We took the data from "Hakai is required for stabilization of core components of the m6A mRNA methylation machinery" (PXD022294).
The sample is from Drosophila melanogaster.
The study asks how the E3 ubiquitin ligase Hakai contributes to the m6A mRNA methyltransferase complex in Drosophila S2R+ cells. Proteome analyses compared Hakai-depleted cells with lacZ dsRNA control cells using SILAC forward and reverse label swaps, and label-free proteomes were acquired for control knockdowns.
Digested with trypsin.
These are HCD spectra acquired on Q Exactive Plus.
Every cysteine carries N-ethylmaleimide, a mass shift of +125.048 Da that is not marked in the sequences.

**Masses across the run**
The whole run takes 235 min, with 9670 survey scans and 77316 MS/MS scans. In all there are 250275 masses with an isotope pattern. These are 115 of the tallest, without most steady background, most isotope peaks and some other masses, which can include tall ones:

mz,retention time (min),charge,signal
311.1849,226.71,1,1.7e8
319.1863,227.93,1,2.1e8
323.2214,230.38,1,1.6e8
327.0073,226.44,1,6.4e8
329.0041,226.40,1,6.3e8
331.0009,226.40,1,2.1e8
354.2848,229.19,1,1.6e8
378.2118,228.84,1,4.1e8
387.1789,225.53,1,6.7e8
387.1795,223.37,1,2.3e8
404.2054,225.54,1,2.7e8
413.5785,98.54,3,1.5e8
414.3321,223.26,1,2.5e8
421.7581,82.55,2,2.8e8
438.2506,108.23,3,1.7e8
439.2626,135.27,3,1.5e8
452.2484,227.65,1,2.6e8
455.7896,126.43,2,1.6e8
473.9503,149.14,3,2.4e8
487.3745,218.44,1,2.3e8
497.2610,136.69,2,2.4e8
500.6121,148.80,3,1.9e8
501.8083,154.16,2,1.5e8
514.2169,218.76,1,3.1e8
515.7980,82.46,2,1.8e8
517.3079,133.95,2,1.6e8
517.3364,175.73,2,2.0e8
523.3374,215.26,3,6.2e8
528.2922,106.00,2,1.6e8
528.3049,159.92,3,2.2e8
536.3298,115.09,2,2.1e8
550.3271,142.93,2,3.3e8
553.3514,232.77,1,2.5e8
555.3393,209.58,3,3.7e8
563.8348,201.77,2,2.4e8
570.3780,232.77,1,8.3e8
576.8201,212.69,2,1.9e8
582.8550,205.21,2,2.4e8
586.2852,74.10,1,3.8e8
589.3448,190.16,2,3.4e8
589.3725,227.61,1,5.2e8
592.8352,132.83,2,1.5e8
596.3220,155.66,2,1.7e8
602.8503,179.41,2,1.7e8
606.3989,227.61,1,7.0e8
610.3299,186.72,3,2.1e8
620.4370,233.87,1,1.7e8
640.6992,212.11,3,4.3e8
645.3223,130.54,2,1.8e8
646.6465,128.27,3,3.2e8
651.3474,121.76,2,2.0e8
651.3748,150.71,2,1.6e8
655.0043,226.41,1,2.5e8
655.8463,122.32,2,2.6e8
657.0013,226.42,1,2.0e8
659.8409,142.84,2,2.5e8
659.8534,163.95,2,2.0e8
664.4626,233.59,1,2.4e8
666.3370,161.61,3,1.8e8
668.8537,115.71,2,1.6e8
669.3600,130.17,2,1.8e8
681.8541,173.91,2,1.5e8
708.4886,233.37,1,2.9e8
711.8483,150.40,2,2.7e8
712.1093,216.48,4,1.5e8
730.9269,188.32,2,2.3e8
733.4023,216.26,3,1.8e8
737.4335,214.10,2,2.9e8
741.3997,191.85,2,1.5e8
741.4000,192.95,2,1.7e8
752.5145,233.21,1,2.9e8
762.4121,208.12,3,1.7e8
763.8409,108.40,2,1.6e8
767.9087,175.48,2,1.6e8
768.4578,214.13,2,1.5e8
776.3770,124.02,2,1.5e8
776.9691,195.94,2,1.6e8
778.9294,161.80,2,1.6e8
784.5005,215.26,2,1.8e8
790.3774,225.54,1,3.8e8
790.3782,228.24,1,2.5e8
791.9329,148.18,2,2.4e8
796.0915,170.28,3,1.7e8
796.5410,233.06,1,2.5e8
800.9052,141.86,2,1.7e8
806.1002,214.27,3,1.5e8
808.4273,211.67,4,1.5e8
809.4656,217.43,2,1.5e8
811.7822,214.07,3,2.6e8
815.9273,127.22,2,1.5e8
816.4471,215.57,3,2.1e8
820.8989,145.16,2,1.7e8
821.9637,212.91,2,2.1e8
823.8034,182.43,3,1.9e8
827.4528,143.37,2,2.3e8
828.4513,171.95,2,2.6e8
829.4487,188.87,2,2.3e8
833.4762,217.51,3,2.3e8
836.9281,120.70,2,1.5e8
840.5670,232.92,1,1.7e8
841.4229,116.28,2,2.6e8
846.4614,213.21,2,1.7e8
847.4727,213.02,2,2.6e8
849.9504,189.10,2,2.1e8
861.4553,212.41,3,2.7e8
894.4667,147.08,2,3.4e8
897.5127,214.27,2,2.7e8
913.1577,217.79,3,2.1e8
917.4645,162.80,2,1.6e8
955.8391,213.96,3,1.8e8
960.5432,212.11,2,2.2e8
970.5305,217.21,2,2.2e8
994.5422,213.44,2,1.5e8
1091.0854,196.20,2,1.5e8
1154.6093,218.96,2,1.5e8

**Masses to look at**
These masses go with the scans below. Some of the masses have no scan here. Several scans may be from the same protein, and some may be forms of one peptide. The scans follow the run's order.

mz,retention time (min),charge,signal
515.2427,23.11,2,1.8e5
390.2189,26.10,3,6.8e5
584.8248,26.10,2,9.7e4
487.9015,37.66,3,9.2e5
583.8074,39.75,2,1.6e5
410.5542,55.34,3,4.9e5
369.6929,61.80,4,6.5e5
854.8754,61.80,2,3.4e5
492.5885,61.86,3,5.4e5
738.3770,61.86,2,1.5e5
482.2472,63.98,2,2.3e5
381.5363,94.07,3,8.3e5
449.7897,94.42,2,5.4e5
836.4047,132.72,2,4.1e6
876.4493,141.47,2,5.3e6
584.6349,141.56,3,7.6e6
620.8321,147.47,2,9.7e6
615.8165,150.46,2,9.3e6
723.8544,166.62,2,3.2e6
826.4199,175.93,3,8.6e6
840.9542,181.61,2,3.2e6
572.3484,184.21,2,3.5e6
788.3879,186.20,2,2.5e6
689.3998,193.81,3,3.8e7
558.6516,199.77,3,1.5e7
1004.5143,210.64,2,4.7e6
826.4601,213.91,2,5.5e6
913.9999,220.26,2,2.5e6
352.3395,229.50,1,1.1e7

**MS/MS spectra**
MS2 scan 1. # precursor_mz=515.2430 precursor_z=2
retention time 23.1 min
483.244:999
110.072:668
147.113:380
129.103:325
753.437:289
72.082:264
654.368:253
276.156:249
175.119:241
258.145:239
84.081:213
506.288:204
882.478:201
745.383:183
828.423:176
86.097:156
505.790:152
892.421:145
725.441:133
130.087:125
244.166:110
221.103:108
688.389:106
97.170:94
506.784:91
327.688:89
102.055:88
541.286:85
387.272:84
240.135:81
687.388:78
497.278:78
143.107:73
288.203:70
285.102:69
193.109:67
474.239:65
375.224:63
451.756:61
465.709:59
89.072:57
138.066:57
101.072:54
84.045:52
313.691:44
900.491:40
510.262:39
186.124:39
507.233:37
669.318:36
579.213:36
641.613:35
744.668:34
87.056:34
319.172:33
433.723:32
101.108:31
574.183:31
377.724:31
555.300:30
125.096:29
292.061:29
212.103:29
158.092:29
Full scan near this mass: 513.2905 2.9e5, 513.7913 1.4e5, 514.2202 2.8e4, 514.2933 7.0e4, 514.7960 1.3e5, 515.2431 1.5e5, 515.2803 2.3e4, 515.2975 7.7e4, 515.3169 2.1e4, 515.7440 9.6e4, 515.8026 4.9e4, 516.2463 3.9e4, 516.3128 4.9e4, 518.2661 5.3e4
What it could be:
* HM[+15.9949]ENDIVR [0.60]
* none of these [0.40]
Assigned peaks: imm(V) (72.08), imm(E-H2O) (84.05), imm(L/I) (86.10), imm(N) (87.06), imm(E) (102.06), imm(H) (110.07), y1-NH3 (158.09), y1 (175.12), b2-CH4SO (221.10), b2 (285.10), y3 (387.27), precursor-CH4SO++ (483.24), b5-CH4SO (579.21), y6 (745.38), y7-CH4SO (828.42), y7 (892.42)

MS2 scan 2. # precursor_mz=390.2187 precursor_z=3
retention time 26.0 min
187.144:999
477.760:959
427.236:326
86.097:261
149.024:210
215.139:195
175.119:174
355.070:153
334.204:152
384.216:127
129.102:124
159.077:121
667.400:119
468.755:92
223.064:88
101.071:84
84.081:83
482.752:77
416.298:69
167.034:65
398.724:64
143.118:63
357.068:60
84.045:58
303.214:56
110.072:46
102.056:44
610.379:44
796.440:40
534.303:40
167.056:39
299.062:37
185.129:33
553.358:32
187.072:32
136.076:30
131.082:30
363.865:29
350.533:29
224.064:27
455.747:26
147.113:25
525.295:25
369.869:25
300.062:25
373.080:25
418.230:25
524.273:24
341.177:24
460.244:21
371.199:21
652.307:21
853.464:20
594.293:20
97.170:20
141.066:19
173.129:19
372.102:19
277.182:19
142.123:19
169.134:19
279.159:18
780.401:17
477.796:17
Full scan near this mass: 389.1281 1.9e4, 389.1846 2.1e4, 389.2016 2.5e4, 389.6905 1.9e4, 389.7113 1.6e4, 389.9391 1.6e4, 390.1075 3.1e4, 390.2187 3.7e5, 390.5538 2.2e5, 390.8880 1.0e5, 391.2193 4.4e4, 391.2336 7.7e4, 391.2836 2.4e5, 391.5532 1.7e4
What it could be:
* TLTGEGGHLKR [0.99]
Assigned peaks: imm(E-H2O) (84.05), imm(K-NH3) (84.08), imm(L/I) (86.10), imm(E) (102.06), imm(H) (110.07), TG-CO internal (131.08), TG-H2O internal (141.07), TG internal (159.08), y1 (175.12), GE internal (187.07), a2 (187.14), b2 (215.14), y4++ (277.18), y2 (303.21), y6++ (334.20), precursor-H2O+++ (384.22), y7++ (398.72), y3 (416.30), y8-H2O++ (418.23), y8++ (427.24), y9-H2O++ (468.76), y9++ (477.76), y10-H2O++ (525.30), y10++ (534.30), y4 (553.36), y5 (610.38), y6 (667.40), y7 (796.44), y8 (853.46)

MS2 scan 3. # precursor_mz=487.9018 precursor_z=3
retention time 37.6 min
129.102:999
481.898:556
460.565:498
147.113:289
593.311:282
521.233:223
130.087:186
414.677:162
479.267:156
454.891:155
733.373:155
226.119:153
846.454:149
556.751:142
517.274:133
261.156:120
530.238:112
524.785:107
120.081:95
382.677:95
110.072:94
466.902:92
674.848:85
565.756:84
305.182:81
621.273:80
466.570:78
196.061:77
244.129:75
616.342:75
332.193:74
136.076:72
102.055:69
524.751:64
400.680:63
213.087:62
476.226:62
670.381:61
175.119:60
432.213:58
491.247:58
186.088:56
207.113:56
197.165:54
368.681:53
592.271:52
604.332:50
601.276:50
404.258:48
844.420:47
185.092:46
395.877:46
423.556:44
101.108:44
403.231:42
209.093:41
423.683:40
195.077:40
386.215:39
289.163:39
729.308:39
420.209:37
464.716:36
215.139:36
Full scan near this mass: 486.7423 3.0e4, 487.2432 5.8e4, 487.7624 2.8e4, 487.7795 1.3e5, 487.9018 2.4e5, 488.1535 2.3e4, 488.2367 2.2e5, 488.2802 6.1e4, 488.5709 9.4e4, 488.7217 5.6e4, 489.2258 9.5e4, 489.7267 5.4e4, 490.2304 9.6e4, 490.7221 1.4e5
What it could be:
* EM[+15.9949]HRFEVNAANK [0.99]
Assigned peaks: imm(K) (101.11), a1 (102.06), imm(H) (110.07), imm(F) (120.08), y1-H2O (129.10), y1-NH3 (130.09), y1 (147.11), NA internal (186.09), b2-CH4SO (213.09), y2-NH3 (244.13), y2 (261.16), y3 (332.19), y10+++ (395.88), y4 (403.23), b6-H2O++ (414.68), b6++ (423.68), precursor-CH4SO+++ (466.57), precursor-CH4SO+++ M+1 (466.90), precursor-H2O+++ (481.90), y5 (517.27), b8-H2O++ (521.23), y9++ (524.79), b8++ (530.24), b9-H2O++ (556.75), b9++ (565.76), b10-H2O++ (592.27), y10++ (593.31), b10++ (601.28), y6 (616.34)

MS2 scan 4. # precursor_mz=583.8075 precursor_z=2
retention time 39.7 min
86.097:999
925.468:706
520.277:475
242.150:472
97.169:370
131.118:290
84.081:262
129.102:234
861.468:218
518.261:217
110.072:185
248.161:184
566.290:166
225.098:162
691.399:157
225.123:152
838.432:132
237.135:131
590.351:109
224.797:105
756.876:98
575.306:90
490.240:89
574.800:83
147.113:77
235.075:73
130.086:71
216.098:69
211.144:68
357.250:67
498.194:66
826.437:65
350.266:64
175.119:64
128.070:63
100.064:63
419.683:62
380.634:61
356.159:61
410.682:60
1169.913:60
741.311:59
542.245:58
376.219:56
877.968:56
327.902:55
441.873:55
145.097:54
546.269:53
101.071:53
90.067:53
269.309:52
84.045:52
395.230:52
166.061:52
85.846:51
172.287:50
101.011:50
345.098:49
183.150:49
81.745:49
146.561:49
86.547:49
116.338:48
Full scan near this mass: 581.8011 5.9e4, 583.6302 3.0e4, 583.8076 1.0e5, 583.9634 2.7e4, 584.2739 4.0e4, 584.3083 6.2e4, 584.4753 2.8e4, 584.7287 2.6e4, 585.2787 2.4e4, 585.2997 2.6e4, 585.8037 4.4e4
What it could be:
* IQSM[+15.9949]TTLQTK [0.99]
Assigned peaks: imm(Q-NH3) (84.05), imm(K-NH3) (84.08), imm(L/I) (86.10), imm(Q) (101.07), y1-H2O (129.10), y1-NH3 (130.09), y1 (147.11), QS internal (216.10), b2-NH3 (225.12), SM[+15.9949] internal (235.08), b2 (242.15), y2 (248.16), y3 (376.22), y9-H2O++ (518.26), precursor-H2O++ (574.80), precursor-H2O++ M+1 (575.31), y5 (590.35), y6 (691.40), y7 (838.43), y8-CH4SO (861.47), y8 (925.47)

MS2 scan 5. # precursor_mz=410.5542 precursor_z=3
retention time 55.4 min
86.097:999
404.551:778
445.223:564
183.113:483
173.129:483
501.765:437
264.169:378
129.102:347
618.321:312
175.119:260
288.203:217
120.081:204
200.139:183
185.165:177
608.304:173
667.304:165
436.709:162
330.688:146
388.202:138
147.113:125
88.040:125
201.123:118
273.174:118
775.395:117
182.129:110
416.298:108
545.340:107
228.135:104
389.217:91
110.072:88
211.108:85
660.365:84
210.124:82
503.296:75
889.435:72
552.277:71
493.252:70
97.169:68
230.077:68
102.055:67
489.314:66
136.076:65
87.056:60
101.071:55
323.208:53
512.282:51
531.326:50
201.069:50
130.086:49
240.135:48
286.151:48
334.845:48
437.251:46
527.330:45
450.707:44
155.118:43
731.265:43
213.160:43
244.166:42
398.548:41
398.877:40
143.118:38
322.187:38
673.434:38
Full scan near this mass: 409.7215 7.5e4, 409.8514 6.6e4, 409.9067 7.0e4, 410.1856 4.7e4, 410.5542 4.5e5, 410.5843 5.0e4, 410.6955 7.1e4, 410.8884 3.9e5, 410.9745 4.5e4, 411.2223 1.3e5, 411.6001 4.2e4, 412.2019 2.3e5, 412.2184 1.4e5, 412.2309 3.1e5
What it could be:
* QVLNDDEKLR [0.99]
Assigned peaks: imm(L/I) (86.10), imm(N) (87.06), imm(D) (88.04), a1 (101.07), imm(E) (102.06), y1 (175.12), VL-CO internal (185.17), a2 (200.14), b2-H2O (210.12), b2-NH3 (211.11), VL internal (213.16), b2 (228.14), ND internal (230.08), y4-H2O++ (264.17), y4++ (273.17), y2 (288.20), b3-H2O (323.21), y5++ (330.69), y8+++ (334.85), y6++ (388.20), precursor-H2O+++ (404.55), y3 (416.30), y7-NH3++ (436.71), b4-H2O (437.25), y7++ (445.22), y8-NH3++ (493.25), y8++ (501.77), y4-H2O (527.33), y4 (545.34), b5-H2O (552.28), y5 (660.37), b6-H2O (667.30), y6 (775.40), y7 (889.44)

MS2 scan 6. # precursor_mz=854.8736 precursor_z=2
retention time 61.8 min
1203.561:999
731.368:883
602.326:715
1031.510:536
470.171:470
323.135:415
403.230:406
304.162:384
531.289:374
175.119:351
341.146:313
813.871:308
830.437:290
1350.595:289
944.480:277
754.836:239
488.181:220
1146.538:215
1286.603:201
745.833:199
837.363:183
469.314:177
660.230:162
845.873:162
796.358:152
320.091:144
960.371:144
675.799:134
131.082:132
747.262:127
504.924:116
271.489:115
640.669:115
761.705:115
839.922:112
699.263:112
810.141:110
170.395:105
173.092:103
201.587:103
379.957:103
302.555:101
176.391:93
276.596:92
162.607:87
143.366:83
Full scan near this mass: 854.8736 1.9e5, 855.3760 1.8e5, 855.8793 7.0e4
What it could be:
* EAGTM[+15.9949]GDSNVEAQVER [0.99]
Assigned peaks: a2 (173.09), y1 (175.12), y2 (304.16), M[+15.9949]GD internal (320.09), b4-H2O (341.15), y3 (403.23), b5-H2O (488.18), y4 (531.29), y5 (602.33), b7-H2O (660.23), y12++ (675.80), y6 (731.37), y14-H2O++ (745.83), b8-H2O (747.26), y14++ (754.84), y7 (830.44), precursor-H2O++ (845.87), y8 (944.48), b10-H2O (960.37), y9 (1031.51), y10 (1146.54), y11 (1203.56), y12-CH4SO (1286.60), y12 (1350.60)

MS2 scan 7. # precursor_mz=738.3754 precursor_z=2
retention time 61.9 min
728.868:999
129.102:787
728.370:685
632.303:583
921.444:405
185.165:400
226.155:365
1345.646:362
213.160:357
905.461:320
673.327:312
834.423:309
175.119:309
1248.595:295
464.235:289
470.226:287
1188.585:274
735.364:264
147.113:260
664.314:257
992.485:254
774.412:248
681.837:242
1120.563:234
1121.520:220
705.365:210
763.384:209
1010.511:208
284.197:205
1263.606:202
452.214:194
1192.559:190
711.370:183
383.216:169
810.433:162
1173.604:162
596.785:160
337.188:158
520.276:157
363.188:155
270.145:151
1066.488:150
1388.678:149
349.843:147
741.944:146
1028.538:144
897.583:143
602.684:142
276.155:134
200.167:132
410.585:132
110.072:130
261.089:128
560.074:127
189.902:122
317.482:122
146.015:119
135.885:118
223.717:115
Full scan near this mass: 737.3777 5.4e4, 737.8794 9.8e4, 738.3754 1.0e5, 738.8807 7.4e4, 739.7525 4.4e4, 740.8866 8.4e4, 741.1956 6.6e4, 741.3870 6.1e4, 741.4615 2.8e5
What it could be:
* IVAAEAWSQHHAR [0.99]
Assigned peaks: imm(H) (110.07), y1 (175.12), a2 (185.17), b2 (213.16), b3 (284.20), y3 (383.22), y4 (520.28), y10++ (596.79), y11++ (632.30), y12-NH3++ (673.33), y12++ (681.84), y6 (735.36), y7 (921.44), y8 (992.49), y9 (1121.52), y10 (1192.56), y11 (1263.61), y12-NH3 (1345.65)

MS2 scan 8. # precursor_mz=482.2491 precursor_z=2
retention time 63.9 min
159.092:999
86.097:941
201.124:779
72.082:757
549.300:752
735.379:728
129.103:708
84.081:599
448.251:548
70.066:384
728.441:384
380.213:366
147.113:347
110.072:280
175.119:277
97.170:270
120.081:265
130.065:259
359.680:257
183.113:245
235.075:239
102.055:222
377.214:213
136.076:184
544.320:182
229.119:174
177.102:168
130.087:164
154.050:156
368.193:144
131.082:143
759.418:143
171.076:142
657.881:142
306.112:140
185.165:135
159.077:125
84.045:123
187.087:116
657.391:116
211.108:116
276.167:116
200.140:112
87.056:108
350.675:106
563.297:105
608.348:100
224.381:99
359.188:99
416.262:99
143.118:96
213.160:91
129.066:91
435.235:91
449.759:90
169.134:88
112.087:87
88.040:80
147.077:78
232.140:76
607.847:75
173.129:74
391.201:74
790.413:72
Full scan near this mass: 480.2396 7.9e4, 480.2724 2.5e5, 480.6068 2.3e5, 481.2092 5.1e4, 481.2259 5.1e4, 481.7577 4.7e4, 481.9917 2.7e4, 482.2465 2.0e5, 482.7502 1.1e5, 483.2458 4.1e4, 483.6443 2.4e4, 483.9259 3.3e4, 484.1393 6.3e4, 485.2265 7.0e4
What it could be:
* EVWTATTR [0.99]
Assigned peaks: imm(V) (72.08), imm(E-H2O) (84.05), a1 (102.06), imm(R-NH3) (112.09), imm(W) (159.09), y1 (175.12), a2 (201.12), b2-H2O (211.11), b2 (229.12), y2 (276.17), y6-H2O++ (359.19), y6-NH3++ (359.68), y6++ (368.19), y3 (377.21), y4 (448.25), y5 (549.30), y6 (735.38)

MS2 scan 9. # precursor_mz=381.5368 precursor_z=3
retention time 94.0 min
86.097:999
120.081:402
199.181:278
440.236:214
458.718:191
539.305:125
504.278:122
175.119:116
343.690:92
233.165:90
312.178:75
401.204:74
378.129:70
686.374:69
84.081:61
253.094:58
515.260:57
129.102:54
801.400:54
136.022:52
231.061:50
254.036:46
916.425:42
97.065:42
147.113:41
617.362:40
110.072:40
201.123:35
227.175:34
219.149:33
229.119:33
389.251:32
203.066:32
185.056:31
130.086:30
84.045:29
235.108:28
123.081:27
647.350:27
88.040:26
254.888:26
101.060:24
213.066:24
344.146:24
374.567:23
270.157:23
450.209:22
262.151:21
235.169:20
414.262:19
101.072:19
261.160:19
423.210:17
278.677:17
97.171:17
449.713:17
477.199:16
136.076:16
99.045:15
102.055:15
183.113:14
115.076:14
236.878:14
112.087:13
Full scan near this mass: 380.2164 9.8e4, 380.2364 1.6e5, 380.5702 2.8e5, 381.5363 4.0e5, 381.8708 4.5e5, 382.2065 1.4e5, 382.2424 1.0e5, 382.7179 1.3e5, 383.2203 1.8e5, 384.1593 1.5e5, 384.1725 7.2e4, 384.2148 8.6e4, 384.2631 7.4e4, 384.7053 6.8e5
What it could be:
* LIDDFVQHR [0.99]
Assigned peaks: imm(Q-NH3) (84.05), imm(L/I) (86.10), imm(D) (88.04), imm(Q) (101.07), imm(H) (110.07), imm(R-NH3) (112.09), imm(F) (120.08), y1 (175.12), a2 (199.18), ID-CO internal (201.12), DD-CO internal (203.07), b2 (227.18), ID internal (229.12), DD internal (231.06), y4++ (270.16), y2 (312.18), y5++ (343.69), IDD internal (344.15), DDF internal (378.13), y6++ (401.20), y3-NH3 (423.21), y3 (440.24), y7-H2O++ (449.71), y7++ (458.72), DDFV internal (477.20), y8++ (515.26), y4 (539.31), y5 (686.37), y6 (801.40), y7 (916.43)

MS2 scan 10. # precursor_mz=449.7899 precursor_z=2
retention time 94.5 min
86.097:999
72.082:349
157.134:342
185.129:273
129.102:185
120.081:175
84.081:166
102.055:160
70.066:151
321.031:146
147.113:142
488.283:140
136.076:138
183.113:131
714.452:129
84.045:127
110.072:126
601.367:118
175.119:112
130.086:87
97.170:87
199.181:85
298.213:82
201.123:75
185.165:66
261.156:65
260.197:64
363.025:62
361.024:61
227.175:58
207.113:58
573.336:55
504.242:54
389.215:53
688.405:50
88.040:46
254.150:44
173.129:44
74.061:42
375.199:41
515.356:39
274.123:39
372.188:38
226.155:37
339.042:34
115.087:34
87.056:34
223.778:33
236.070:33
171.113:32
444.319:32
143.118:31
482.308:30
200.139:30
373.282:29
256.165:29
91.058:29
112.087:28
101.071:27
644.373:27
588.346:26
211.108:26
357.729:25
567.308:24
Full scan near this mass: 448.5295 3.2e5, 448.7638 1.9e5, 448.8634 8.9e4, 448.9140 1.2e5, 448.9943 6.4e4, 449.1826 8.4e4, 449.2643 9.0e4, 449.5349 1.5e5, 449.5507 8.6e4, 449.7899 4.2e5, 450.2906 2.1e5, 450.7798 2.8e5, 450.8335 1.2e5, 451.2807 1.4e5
What it could be:
* ALLLVQNK [0.99]
Assigned peaks: imm(V) (72.08), imm(Q-NH3) (84.05), imm(K-NH3) (84.08), imm(L/I) (86.10), imm(N) (87.06), imm(Q) (101.07), y1-H2O (129.10), y1-NH3 (130.09), y1 (147.11), a2 (157.13), b2 (185.13), LL-CO internal (199.18), LL internal (227.18), y2 (261.16), b3 (298.21), y6++ (357.73), y3-NH3 (372.19), y3 (389.22), y4 (488.28), y5 (601.37), y6 (714.45)

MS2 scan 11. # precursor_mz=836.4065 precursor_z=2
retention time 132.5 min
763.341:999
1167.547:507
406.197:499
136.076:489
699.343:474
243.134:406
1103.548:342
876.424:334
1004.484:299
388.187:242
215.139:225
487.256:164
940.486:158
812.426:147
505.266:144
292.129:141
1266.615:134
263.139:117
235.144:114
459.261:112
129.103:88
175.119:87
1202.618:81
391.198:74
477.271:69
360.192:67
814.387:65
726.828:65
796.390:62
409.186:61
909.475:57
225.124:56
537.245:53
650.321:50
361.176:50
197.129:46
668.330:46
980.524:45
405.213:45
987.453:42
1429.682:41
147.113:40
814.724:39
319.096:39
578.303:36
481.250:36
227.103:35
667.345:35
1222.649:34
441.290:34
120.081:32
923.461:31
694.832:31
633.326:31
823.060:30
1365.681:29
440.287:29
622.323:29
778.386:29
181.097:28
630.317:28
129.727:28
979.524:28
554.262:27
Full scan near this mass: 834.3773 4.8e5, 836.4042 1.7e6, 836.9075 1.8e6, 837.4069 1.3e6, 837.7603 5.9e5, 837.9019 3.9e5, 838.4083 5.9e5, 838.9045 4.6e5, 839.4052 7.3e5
What it could be:
* ELYVYQLPEQSM[+15.9949]R [0.99]
Assigned peaks: imm(Y) (136.08), y1 (175.12), a2 (215.14), b2-H2O (225.12), PE internal (227.10), YV-CO internal (235.14), b2 (243.13), YV internal (263.14), YQ internal (292.13), b3-H2O (388.19), VYQ internal (391.20), YQL internal (405.21), b3 (406.20), y3 (409.19), a4 (477.27), b4-H2O (487.26), b4 (505.27), y4 (537.25), YVYQ internal (554.26), b5-H2O (650.32), b5 (668.33), y6-CH4SO (699.34), y6 (763.34), b6 (796.39), y7-CH4SO (812.43), y7 (876.42), b7 (909.48), y8-CH4SO (940.49), y8-NH3 (987.45), y8 (1004.48), y9-CH4SO (1103.55), y9 (1167.55), y10-CH4SO (1202.62), y10 (1266.62), y11-CH4SO (1365.68), y11 (1429.68)

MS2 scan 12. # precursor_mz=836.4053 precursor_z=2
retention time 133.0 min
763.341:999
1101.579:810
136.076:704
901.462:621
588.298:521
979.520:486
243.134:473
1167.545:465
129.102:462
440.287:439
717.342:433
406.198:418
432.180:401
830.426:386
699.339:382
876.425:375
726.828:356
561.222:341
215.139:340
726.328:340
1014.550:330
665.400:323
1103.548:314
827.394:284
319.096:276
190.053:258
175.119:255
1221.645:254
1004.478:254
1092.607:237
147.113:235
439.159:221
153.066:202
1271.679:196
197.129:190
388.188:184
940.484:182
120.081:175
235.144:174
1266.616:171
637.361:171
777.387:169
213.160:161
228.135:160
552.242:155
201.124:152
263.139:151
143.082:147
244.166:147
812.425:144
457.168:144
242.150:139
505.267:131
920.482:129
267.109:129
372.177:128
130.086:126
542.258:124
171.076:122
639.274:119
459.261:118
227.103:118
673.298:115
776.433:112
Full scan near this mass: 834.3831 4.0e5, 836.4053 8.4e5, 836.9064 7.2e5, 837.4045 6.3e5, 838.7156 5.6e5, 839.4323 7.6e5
Same precursor as scan 11 and at about the same time. Shared peaks include scan 11's b3, b4, y1, y6, y7, y8, y9 and y10.
What it could be:
* ELYVYQLPEQSM[+15.9949]R [0.99]
Assigned peaks: imm(Y) (136.08), y1 (175.12), a2 (215.14), b2 (243.13), b3-H2O (388.19), b3 (406.20), b4 (505.27), y6-CH4SO (699.34), y6 (763.34), y7-CH4SO (812.43), precursor-H2O++ (827.39), y7 (876.43), y8-CH4SO (940.48), y8 (1004.48), y9-CH4SO (1103.55), y9 (1167.55), y10 (1266.62)

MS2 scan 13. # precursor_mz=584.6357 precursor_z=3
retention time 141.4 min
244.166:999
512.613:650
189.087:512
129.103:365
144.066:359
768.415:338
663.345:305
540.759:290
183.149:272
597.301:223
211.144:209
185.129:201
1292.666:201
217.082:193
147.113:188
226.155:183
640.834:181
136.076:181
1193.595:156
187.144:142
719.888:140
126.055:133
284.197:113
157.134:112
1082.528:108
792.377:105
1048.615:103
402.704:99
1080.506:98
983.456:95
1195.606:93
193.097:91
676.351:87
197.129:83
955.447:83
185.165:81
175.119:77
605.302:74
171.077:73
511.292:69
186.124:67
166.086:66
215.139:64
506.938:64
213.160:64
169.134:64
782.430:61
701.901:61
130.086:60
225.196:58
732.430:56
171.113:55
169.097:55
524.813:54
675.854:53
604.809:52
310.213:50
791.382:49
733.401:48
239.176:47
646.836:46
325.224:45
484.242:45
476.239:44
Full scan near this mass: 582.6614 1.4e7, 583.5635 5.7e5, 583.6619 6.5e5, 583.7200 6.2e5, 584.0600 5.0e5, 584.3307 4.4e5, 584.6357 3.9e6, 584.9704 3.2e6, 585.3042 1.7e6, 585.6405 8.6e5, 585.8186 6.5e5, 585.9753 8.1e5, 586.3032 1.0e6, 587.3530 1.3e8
What it could be:
* DTPLVQNHDFELVPK [0.90]
Assigned peaks: y1-H2O (129.10), y1-NH3 (130.09), y1 (147.11), a2 (189.09), b2 (217.08), y2-H2O (226.16), y2 (244.17), PLV internal (310.21), y3-H2O (325.22), y13+++ (512.61), y10-H2O++ (604.81), y10-NH3++ (605.30), y11++ (663.35), y12++ (719.89), y6 (732.43), y13++ (768.42)

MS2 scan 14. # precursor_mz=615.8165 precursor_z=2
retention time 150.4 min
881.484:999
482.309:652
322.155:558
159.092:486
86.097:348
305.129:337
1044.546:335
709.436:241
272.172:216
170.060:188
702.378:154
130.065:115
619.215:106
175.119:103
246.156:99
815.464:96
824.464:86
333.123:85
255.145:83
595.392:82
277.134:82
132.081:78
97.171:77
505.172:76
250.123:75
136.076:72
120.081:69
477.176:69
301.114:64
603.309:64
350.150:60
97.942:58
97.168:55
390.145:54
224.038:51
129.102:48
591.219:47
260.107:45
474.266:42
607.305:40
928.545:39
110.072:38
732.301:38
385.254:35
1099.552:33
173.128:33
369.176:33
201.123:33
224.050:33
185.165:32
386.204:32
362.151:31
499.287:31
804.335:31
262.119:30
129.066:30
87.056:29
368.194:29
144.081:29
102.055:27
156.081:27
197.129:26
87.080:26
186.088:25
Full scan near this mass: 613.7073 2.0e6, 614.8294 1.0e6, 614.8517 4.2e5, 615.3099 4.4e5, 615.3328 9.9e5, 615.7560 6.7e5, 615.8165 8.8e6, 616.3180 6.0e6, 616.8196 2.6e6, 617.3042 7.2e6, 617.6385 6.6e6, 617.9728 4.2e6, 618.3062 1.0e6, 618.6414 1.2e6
What it could be:
* WYGDNLPLPR [0.99]
Assigned peaks: imm(L/I) (86.10), imm(N) (87.06), imm(Y) (136.08), imm(W) (159.09), y1 (175.12), y2-NH3 (255.15), y2 (272.17), a2 (322.16), b2 (350.15), y3 (385.25), y4 (482.31), y5 (595.39), precursor-NH3++ (607.31), b5-NH3 (619.22), y6 (709.44), b6-NH3 (732.30), y7 (824.46), y8 (881.48), y9 (1044.55)

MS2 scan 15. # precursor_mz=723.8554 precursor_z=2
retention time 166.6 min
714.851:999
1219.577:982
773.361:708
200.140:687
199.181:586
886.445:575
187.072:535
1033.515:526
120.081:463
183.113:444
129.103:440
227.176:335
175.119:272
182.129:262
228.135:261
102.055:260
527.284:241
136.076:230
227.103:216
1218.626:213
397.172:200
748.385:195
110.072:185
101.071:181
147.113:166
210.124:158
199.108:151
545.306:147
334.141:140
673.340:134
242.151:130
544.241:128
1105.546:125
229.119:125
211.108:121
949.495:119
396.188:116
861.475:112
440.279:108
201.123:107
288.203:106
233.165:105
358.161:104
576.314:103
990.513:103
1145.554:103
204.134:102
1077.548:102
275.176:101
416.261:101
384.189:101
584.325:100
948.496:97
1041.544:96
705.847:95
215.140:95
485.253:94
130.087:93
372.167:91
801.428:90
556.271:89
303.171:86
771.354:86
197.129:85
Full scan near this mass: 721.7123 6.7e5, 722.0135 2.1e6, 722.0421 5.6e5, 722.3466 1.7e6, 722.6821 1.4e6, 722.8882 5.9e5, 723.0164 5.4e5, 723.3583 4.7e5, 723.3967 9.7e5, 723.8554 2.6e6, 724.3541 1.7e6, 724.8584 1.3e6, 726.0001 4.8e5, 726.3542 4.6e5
What it could be:
* QVGEFLCEQLR [0.99]
Assigned peaks: a1 (101.07), imm(E) (102.06), imm(F) (120.08), y1 (175.12), GE internal (187.07), a2 (200.14), b2-H2O (210.12), b2-NH3 (211.11), b2 (228.14), QL internal (242.15), y2 (288.20), GEF internal (334.14), b4-H2O (396.19), b4-NH3 (397.17), y3 (416.26), b5-NH3 (544.24), y4 (545.31), precursor-H2O++ (714.85), y5 (773.36), y6 (886.45), y7 (1033.52), y9 (1219.58)

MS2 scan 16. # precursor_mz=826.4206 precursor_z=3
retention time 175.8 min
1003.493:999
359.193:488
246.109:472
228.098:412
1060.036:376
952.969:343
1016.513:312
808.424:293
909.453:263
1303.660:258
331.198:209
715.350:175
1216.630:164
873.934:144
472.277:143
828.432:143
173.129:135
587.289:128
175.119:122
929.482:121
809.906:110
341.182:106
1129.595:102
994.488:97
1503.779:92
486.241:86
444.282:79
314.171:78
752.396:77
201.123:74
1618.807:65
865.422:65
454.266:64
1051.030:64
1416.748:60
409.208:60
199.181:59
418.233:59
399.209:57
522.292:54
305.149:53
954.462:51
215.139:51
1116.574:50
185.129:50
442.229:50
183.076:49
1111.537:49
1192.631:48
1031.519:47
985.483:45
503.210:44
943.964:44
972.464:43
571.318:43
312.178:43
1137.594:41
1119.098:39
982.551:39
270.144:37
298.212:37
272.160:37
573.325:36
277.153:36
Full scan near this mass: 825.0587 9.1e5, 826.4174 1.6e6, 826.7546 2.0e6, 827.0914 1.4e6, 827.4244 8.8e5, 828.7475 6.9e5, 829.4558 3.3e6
What it could be:
* SSALITSAQDSLSSLSTLQTSSHR [0.99]
Assigned peaks: SL-CO internal (173.13), y1 (175.12), AL internal (185.13), SL internal (201.12), IT internal (215.14), b3-H2O (228.10), b3 (246.11), SAL internal (272.16), ALI internal (298.21), y2 (312.18), a4 (331.20), b4-H2O (341.18), b4 (359.19), y3 (399.21), a5 (444.28), b5-H2O (454.27), b5 (472.28), y4 (486.24), b6 (573.33), y5 (587.29), y6 (715.35), y14++ (752.40), y15++ (809.91), y7 (828.43), y16-NH3++ (865.42), y16++ (873.93), y17++ (909.45), y8 (929.48), y18-H2O++ (943.96), y18++ (952.97), y19-H2O++ (994.49), y19++ (1003.49), y9 (1016.51), y20-H2O++ (1051.03), y20++ (1060.04), y21++ (1116.57), y10 (1129.60), y11 (1216.63), y12 (1303.66), y13 (1416.75), y14 (1503.78), y15 (1618.81)

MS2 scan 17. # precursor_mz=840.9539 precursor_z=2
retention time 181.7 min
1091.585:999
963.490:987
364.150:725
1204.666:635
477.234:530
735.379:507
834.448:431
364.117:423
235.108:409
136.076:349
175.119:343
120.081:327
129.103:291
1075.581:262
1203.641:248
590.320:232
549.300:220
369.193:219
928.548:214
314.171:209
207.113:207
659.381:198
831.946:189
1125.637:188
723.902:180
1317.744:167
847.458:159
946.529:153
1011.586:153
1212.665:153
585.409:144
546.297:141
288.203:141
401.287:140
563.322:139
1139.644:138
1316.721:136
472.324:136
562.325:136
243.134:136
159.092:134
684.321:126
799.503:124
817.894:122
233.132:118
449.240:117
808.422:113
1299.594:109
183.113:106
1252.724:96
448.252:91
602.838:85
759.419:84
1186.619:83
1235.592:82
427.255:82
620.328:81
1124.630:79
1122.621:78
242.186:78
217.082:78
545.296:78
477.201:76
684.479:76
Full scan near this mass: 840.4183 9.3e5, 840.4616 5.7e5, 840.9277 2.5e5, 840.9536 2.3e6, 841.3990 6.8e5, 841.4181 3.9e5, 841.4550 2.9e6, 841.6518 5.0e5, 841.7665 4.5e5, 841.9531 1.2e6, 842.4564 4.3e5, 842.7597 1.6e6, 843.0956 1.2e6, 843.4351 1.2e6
Compared with scan 8, this peptide measures about 717.41 Da heavier. The peaks in common include that scan's y1, y4, y5 and y6. Shifted by that mass: scan 8's b2 to 946.53 (b8 here).
What it could be:
* YAELLKEVWTATTR [0.99]
Assigned peaks: imm(Y) (136.08), imm(W) (159.09), y1 (175.12), a2 (207.11), b2 (235.11), LK internal (242.19), EL internal (243.13), AEL internal (314.17), b3 (364.15), AELL internal (427.26), y4 (448.25), a4 (449.24), b4 (477.23), y9++ (546.30), y5 (549.30), a5 (562.33), b5 (590.32), y10++ (602.84), y11++ (659.38), y12++ (723.90), y6 (735.38), y13++ (759.42), precursor-H2O++ (831.95), y7 (834.45), b7 (847.46), b8 (946.53), y8 (963.49), y9 (1091.59), y10 (1204.67), y11 (1317.74)

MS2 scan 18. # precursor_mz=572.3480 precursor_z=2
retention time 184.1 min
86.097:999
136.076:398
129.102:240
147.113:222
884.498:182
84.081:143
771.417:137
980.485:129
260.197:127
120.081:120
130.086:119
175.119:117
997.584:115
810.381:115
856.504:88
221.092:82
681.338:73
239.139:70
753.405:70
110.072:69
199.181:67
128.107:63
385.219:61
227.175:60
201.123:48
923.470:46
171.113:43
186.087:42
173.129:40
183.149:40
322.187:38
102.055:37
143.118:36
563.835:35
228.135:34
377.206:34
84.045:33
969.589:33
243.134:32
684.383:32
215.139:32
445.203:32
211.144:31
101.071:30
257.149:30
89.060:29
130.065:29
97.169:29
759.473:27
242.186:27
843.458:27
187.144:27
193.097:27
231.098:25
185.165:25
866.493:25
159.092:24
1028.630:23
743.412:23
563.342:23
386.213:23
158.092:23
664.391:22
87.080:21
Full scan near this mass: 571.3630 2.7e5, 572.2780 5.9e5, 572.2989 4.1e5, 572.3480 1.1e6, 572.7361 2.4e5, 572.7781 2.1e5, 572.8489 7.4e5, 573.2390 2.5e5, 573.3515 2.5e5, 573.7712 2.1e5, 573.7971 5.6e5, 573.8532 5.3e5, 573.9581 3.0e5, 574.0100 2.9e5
What it could be:
* RIDWLSILK [0.99]
Assigned peaks: imm(K-NH3) (84.08), imm(L/I) (86.10), y1-H2O (129.10), y1-NH3 (130.09), y1 (147.11), imm(W) (159.09), LS-CO internal (173.13), IL-CO internal (199.18), LS internal (201.12), IL internal (227.18), y2-H2O (242.19), y2 (260.20), b6-H2O++ (377.21), b3 (385.22), b6++ (386.21), precursor-H2O++ (563.34), precursor-NH3++ (563.84), b5 (684.38), b6-H2O (753.41), y6 (759.47), b6 (771.42), a7 (856.50), b7-H2O (866.49), b7 (884.50), a8 (969.59), b8 (997.58)

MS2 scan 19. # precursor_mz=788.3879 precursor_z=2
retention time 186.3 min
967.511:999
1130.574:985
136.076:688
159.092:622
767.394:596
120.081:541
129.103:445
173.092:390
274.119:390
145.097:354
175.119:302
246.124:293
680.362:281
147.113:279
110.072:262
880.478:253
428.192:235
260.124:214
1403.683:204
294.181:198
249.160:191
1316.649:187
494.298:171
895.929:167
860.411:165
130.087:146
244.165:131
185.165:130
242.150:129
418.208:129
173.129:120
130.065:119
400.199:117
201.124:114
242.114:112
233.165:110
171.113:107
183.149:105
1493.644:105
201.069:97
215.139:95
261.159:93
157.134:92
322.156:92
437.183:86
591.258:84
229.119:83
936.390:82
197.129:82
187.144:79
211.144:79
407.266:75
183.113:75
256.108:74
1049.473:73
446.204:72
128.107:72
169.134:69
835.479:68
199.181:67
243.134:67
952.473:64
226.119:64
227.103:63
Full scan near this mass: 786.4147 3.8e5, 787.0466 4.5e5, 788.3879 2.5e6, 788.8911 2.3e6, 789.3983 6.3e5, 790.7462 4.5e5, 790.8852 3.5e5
What it could be:
* TASWYSLSGESLFK [0.99]
Assigned peaks: imm(F) (120.08), y1-H2O (129.10), y1-NH3 (130.09), imm(Y) (136.08), a2 (145.10), y1 (147.11), imm(W) (159.09), b2 (173.09), SL-CO internal (173.13), SL-H2O internal (183.11), SL internal (201.12), LF-CO internal (233.17), b3-H2O (242.11), SW-CO internal (246.12), SW-H2O internal (256.11), b3 (260.12), LF internal (261.16), SW internal (274.12), y2 (294.18), y3 (407.27), a4 (418.21), b4-H2O (428.19), SWY internal (437.18), b4 (446.20), y4 (494.30), b5-H2O (591.26), y6 (680.36), y7 (767.39), y8 (880.48), y9 (967.51), y10 (1130.57), y11 (1316.65), y12 (1403.68)

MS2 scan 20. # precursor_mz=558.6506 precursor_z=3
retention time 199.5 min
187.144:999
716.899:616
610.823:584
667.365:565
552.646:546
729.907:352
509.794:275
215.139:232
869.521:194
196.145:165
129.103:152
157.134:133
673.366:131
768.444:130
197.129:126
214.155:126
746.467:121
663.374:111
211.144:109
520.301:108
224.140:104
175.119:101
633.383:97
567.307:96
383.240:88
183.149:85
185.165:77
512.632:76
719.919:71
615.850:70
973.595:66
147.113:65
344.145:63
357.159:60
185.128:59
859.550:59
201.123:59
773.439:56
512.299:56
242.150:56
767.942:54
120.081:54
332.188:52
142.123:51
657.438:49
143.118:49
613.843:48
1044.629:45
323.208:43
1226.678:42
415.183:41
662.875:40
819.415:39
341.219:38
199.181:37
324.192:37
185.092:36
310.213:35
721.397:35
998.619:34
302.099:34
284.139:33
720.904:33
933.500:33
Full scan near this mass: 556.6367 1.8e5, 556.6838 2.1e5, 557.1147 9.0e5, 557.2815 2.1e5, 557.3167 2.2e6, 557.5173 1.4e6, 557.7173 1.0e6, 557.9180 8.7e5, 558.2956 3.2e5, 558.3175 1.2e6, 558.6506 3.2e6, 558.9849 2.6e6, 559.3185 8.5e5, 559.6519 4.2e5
What it could be:
* QLVISDLLEFGQRR [0.99]
Assigned peaks: imm(F) (120.08), y1 (175.12), IS internal (201.12), a2 (214.16), b2-H2O (224.14), b2 (242.15), b3-H2O (323.21), b3-NH3 (324.19), y5++ (332.19), b3 (341.22), y8++ (509.79), precursor-H2O+++ (552.65), y9++ (567.31), y10++ (610.82), y5 (663.37), y11++ (667.37), y12++ (716.90), y13++ (773.44)
Likely interfering peptide: TILDDAANLLIHHVK, 3+, precursor 558.32. Ions: y1 (147.11), b2 (215.14), y3 (383.24), y4 (520.30), y5 (633.38), y6 (746.47), y7 (859.55), y8 (973.60), y9 (1044.63)

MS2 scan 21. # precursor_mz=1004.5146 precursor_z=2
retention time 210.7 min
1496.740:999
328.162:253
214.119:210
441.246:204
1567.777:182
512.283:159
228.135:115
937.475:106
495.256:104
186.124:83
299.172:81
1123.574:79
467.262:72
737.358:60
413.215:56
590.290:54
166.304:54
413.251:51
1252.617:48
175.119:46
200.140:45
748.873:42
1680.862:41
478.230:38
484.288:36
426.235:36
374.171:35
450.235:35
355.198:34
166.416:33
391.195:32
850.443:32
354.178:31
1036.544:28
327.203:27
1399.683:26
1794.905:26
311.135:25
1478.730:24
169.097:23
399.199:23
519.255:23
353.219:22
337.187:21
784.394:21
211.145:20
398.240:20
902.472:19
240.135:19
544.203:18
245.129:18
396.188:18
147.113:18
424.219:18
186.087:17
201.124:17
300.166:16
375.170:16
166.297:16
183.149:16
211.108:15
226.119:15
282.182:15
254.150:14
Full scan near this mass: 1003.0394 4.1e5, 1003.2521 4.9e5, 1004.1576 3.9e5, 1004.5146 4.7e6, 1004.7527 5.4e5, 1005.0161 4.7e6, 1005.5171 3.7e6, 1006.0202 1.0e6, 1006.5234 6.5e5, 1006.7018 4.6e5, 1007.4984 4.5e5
What it could be:
* NVNLAPFESVSLFAQSER [0.99]
Assigned peaks: AP internal (169.10), y1 (175.12), a2 (186.12), NL-CO internal (200.14), SL internal (201.12), b2 (214.12), NL internal (228.14), PF internal (245.13), LAP internal (282.18), NLA internal (299.17), a3 (300.17), b3-NH3 (311.14), VNL internal (327.20), b3 (328.16), y3-NH3 (374.17), y3 (391.20), VNLA internal (398.24), a4 (413.25), b4-NH3 (424.22), b4 (441.25), a5 (484.29), b5-NH3 (495.26), b5 (512.28), y4 (519.26), y5 (590.29), y6 (737.36), y13++ (748.87), y14++ (784.39), y7 (850.44), y8 (937.48), y9 (1036.54), y10 (1123.57), y11 (1252.62), y12 (1399.68), y13-H2O (1478.73), y13 (1496.74), y14 (1567.78), y15 (1680.86), y16 (1794.91)

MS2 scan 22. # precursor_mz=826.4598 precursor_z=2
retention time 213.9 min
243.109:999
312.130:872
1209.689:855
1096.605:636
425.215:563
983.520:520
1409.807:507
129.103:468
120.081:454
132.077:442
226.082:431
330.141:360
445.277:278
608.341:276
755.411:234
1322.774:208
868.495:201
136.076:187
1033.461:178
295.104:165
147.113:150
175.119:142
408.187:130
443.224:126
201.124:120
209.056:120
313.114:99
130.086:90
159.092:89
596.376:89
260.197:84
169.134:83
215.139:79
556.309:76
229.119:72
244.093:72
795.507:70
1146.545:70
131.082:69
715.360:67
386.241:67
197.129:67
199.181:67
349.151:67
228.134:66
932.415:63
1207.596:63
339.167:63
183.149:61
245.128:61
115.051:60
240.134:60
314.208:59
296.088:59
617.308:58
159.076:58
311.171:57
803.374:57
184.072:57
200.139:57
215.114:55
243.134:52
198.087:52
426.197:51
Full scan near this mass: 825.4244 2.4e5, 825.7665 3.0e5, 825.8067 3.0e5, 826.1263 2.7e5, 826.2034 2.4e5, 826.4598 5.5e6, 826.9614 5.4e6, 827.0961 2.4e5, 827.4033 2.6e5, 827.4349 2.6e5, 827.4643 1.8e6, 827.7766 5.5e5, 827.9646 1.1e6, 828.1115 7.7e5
What it could be:
* NQSIIIDLFYGQLK [0.99]
Assigned peaks: imm(F) (120.08), y1-H2O (129.10), y1-NH3 (130.09), imm(Y) (136.08), y1 (147.11), SI internal (201.12), a2 (215.11), b2-NH3 (226.08), ID internal (229.12), b2 (243.11), y2 (260.20), b3-H2O (312.13), b3-NH3 (313.11), SII internal (314.21), b3 (330.14), YGQ internal (349.15), b4-H2O (425.22), b4-NH3 (426.20), b4 (443.22), y4 (445.28), b5 (556.31), y5 (608.34), y6 (755.41), y7 (868.50), y8 (983.52), y9 (1096.61), y10 (1209.69), y11 (1322.77), y12 (1409.81)

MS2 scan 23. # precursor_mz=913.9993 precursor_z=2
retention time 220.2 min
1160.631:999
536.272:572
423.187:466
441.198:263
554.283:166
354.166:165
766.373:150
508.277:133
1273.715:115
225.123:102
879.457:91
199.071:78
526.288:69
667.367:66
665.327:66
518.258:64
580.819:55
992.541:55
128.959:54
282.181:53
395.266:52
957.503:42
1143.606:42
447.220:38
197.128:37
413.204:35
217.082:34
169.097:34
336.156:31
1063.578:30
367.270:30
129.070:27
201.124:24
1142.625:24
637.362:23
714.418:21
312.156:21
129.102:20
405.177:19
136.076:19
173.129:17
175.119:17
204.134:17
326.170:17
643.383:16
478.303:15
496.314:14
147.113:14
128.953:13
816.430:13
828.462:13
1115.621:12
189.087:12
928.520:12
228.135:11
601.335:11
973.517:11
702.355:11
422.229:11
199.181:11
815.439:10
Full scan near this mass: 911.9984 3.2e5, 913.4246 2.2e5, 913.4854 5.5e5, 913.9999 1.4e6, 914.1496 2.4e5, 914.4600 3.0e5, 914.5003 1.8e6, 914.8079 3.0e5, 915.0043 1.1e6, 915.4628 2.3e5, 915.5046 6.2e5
What it could be:
* [-17.0265]-QLESLLPALITFANEGK [0.99]
Assigned peaks: y1-H2O (129.10), y1 (147.11), PA internal (169.10), SL-CO internal (173.13), ES-CO internal (189.09), a2 (197.13), ES-H2O internal (199.07), SL internal (201.12), y2 (204.13), ES internal (217.08), b2 (225.12), LPA internal (282.18), a3 (326.17), b3-H2O (336.16), b3 (354.17), LLPA internal (395.27), a4 (413.20), b4-H2O (423.19), b4 (441.20), y4 (447.22), PALIT internal (496.31), y5 (518.26), a5 (526.29), b5-H2O (536.27), b5 (554.28), y11++ (580.82), y12++ (637.36), PALITF internal (643.38), y6 (665.33), b6 (667.37), y7 (766.37), y8 (879.46), y9 (992.54), y10 (1063.58), y11-H2O (1142.63), y11-NH3 (1143.61), y11 (1160.63), y12 (1273.72)

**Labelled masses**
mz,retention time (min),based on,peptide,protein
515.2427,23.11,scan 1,HM[+15.9949]ENDIVR (uncertain),"Usp32, if the peptide is right"
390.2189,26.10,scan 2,TLTGEGGHLKR,Usp32
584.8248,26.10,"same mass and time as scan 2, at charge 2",TLTGEGGHLKR,Usp32
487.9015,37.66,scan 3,EM[+15.9949]HRFEVNAANK,Usp32
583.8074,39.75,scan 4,IQSM[+15.9949]TTLQTK,tefu
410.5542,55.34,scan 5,QVLNDDEKLR,Usp32
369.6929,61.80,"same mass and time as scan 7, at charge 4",IVAAEAWSQHHAR,Usp32
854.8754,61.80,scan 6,EAGTM[+15.9949]GDSNVEAQVER,tefu
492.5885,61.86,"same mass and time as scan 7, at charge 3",IVAAEAWSQHHAR,Usp32
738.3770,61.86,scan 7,IVAAEAWSQHHAR,Usp32
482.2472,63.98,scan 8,EVWTATTR,Usp32
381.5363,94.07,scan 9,LIDDFVQHR,tefu
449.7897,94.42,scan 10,ALLLVQNK,tefu
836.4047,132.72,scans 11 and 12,ELYVYQLPEQSM[+15.9949]R,Usp32
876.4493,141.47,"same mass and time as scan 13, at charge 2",DTPLVQNHDFELVPK,Usp32
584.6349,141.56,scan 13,DTPLVQNHDFELVPK,Usp32
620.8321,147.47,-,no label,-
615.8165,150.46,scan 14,WYGDNLPLPR,Usp32
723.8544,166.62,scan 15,QVGEFLCEQLR,Usp32
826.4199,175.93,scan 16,SSALITSAQDSLSSLSTLQTSSHR,Usp32
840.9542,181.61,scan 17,YAELLKEVWTATTR,Usp32
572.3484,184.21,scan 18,RIDWLSILK,tefu
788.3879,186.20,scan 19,TASWYSLSGESLFK,tefu
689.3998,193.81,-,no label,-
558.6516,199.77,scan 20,QLVISDLLEFGQRR,Usp32
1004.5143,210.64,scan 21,NVNLAPFESVSLFAQSER,Usp32
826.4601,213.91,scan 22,NQSIIIDLFYGQLK,Usp32
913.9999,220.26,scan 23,[-17.0265]-QLESLLPALITFANEGK,tefu
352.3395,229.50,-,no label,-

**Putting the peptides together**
- Scans 2, 3, 5, 7, 8, 11, 12, 13, 14, 15, 16, 17, 20, 21 and 22: 14 peptides of Ubiquitin carboxyl-terminal hydrolase 32 (Usp32, M9PD06). These scans cover residues 57-74, 248-261, 446-471, 480-489, 578-588, 708-719, 730-743, 805-831, 919-928, 934-946 and 967-990 of its 1715 residues. Scan 1 may belong here too.
- Scans 4, 6, 9, 10, 18, 19 and 23: 7 peptides of Serine/threonine-protein kinase ATM (tefu, Q5EAK6). These scans cover residues 1214-1227, 1245-1254, 1592-1600, 2103-2111, 2352-2368, 2718-2725 and 2730-2745 of its 2767 residues.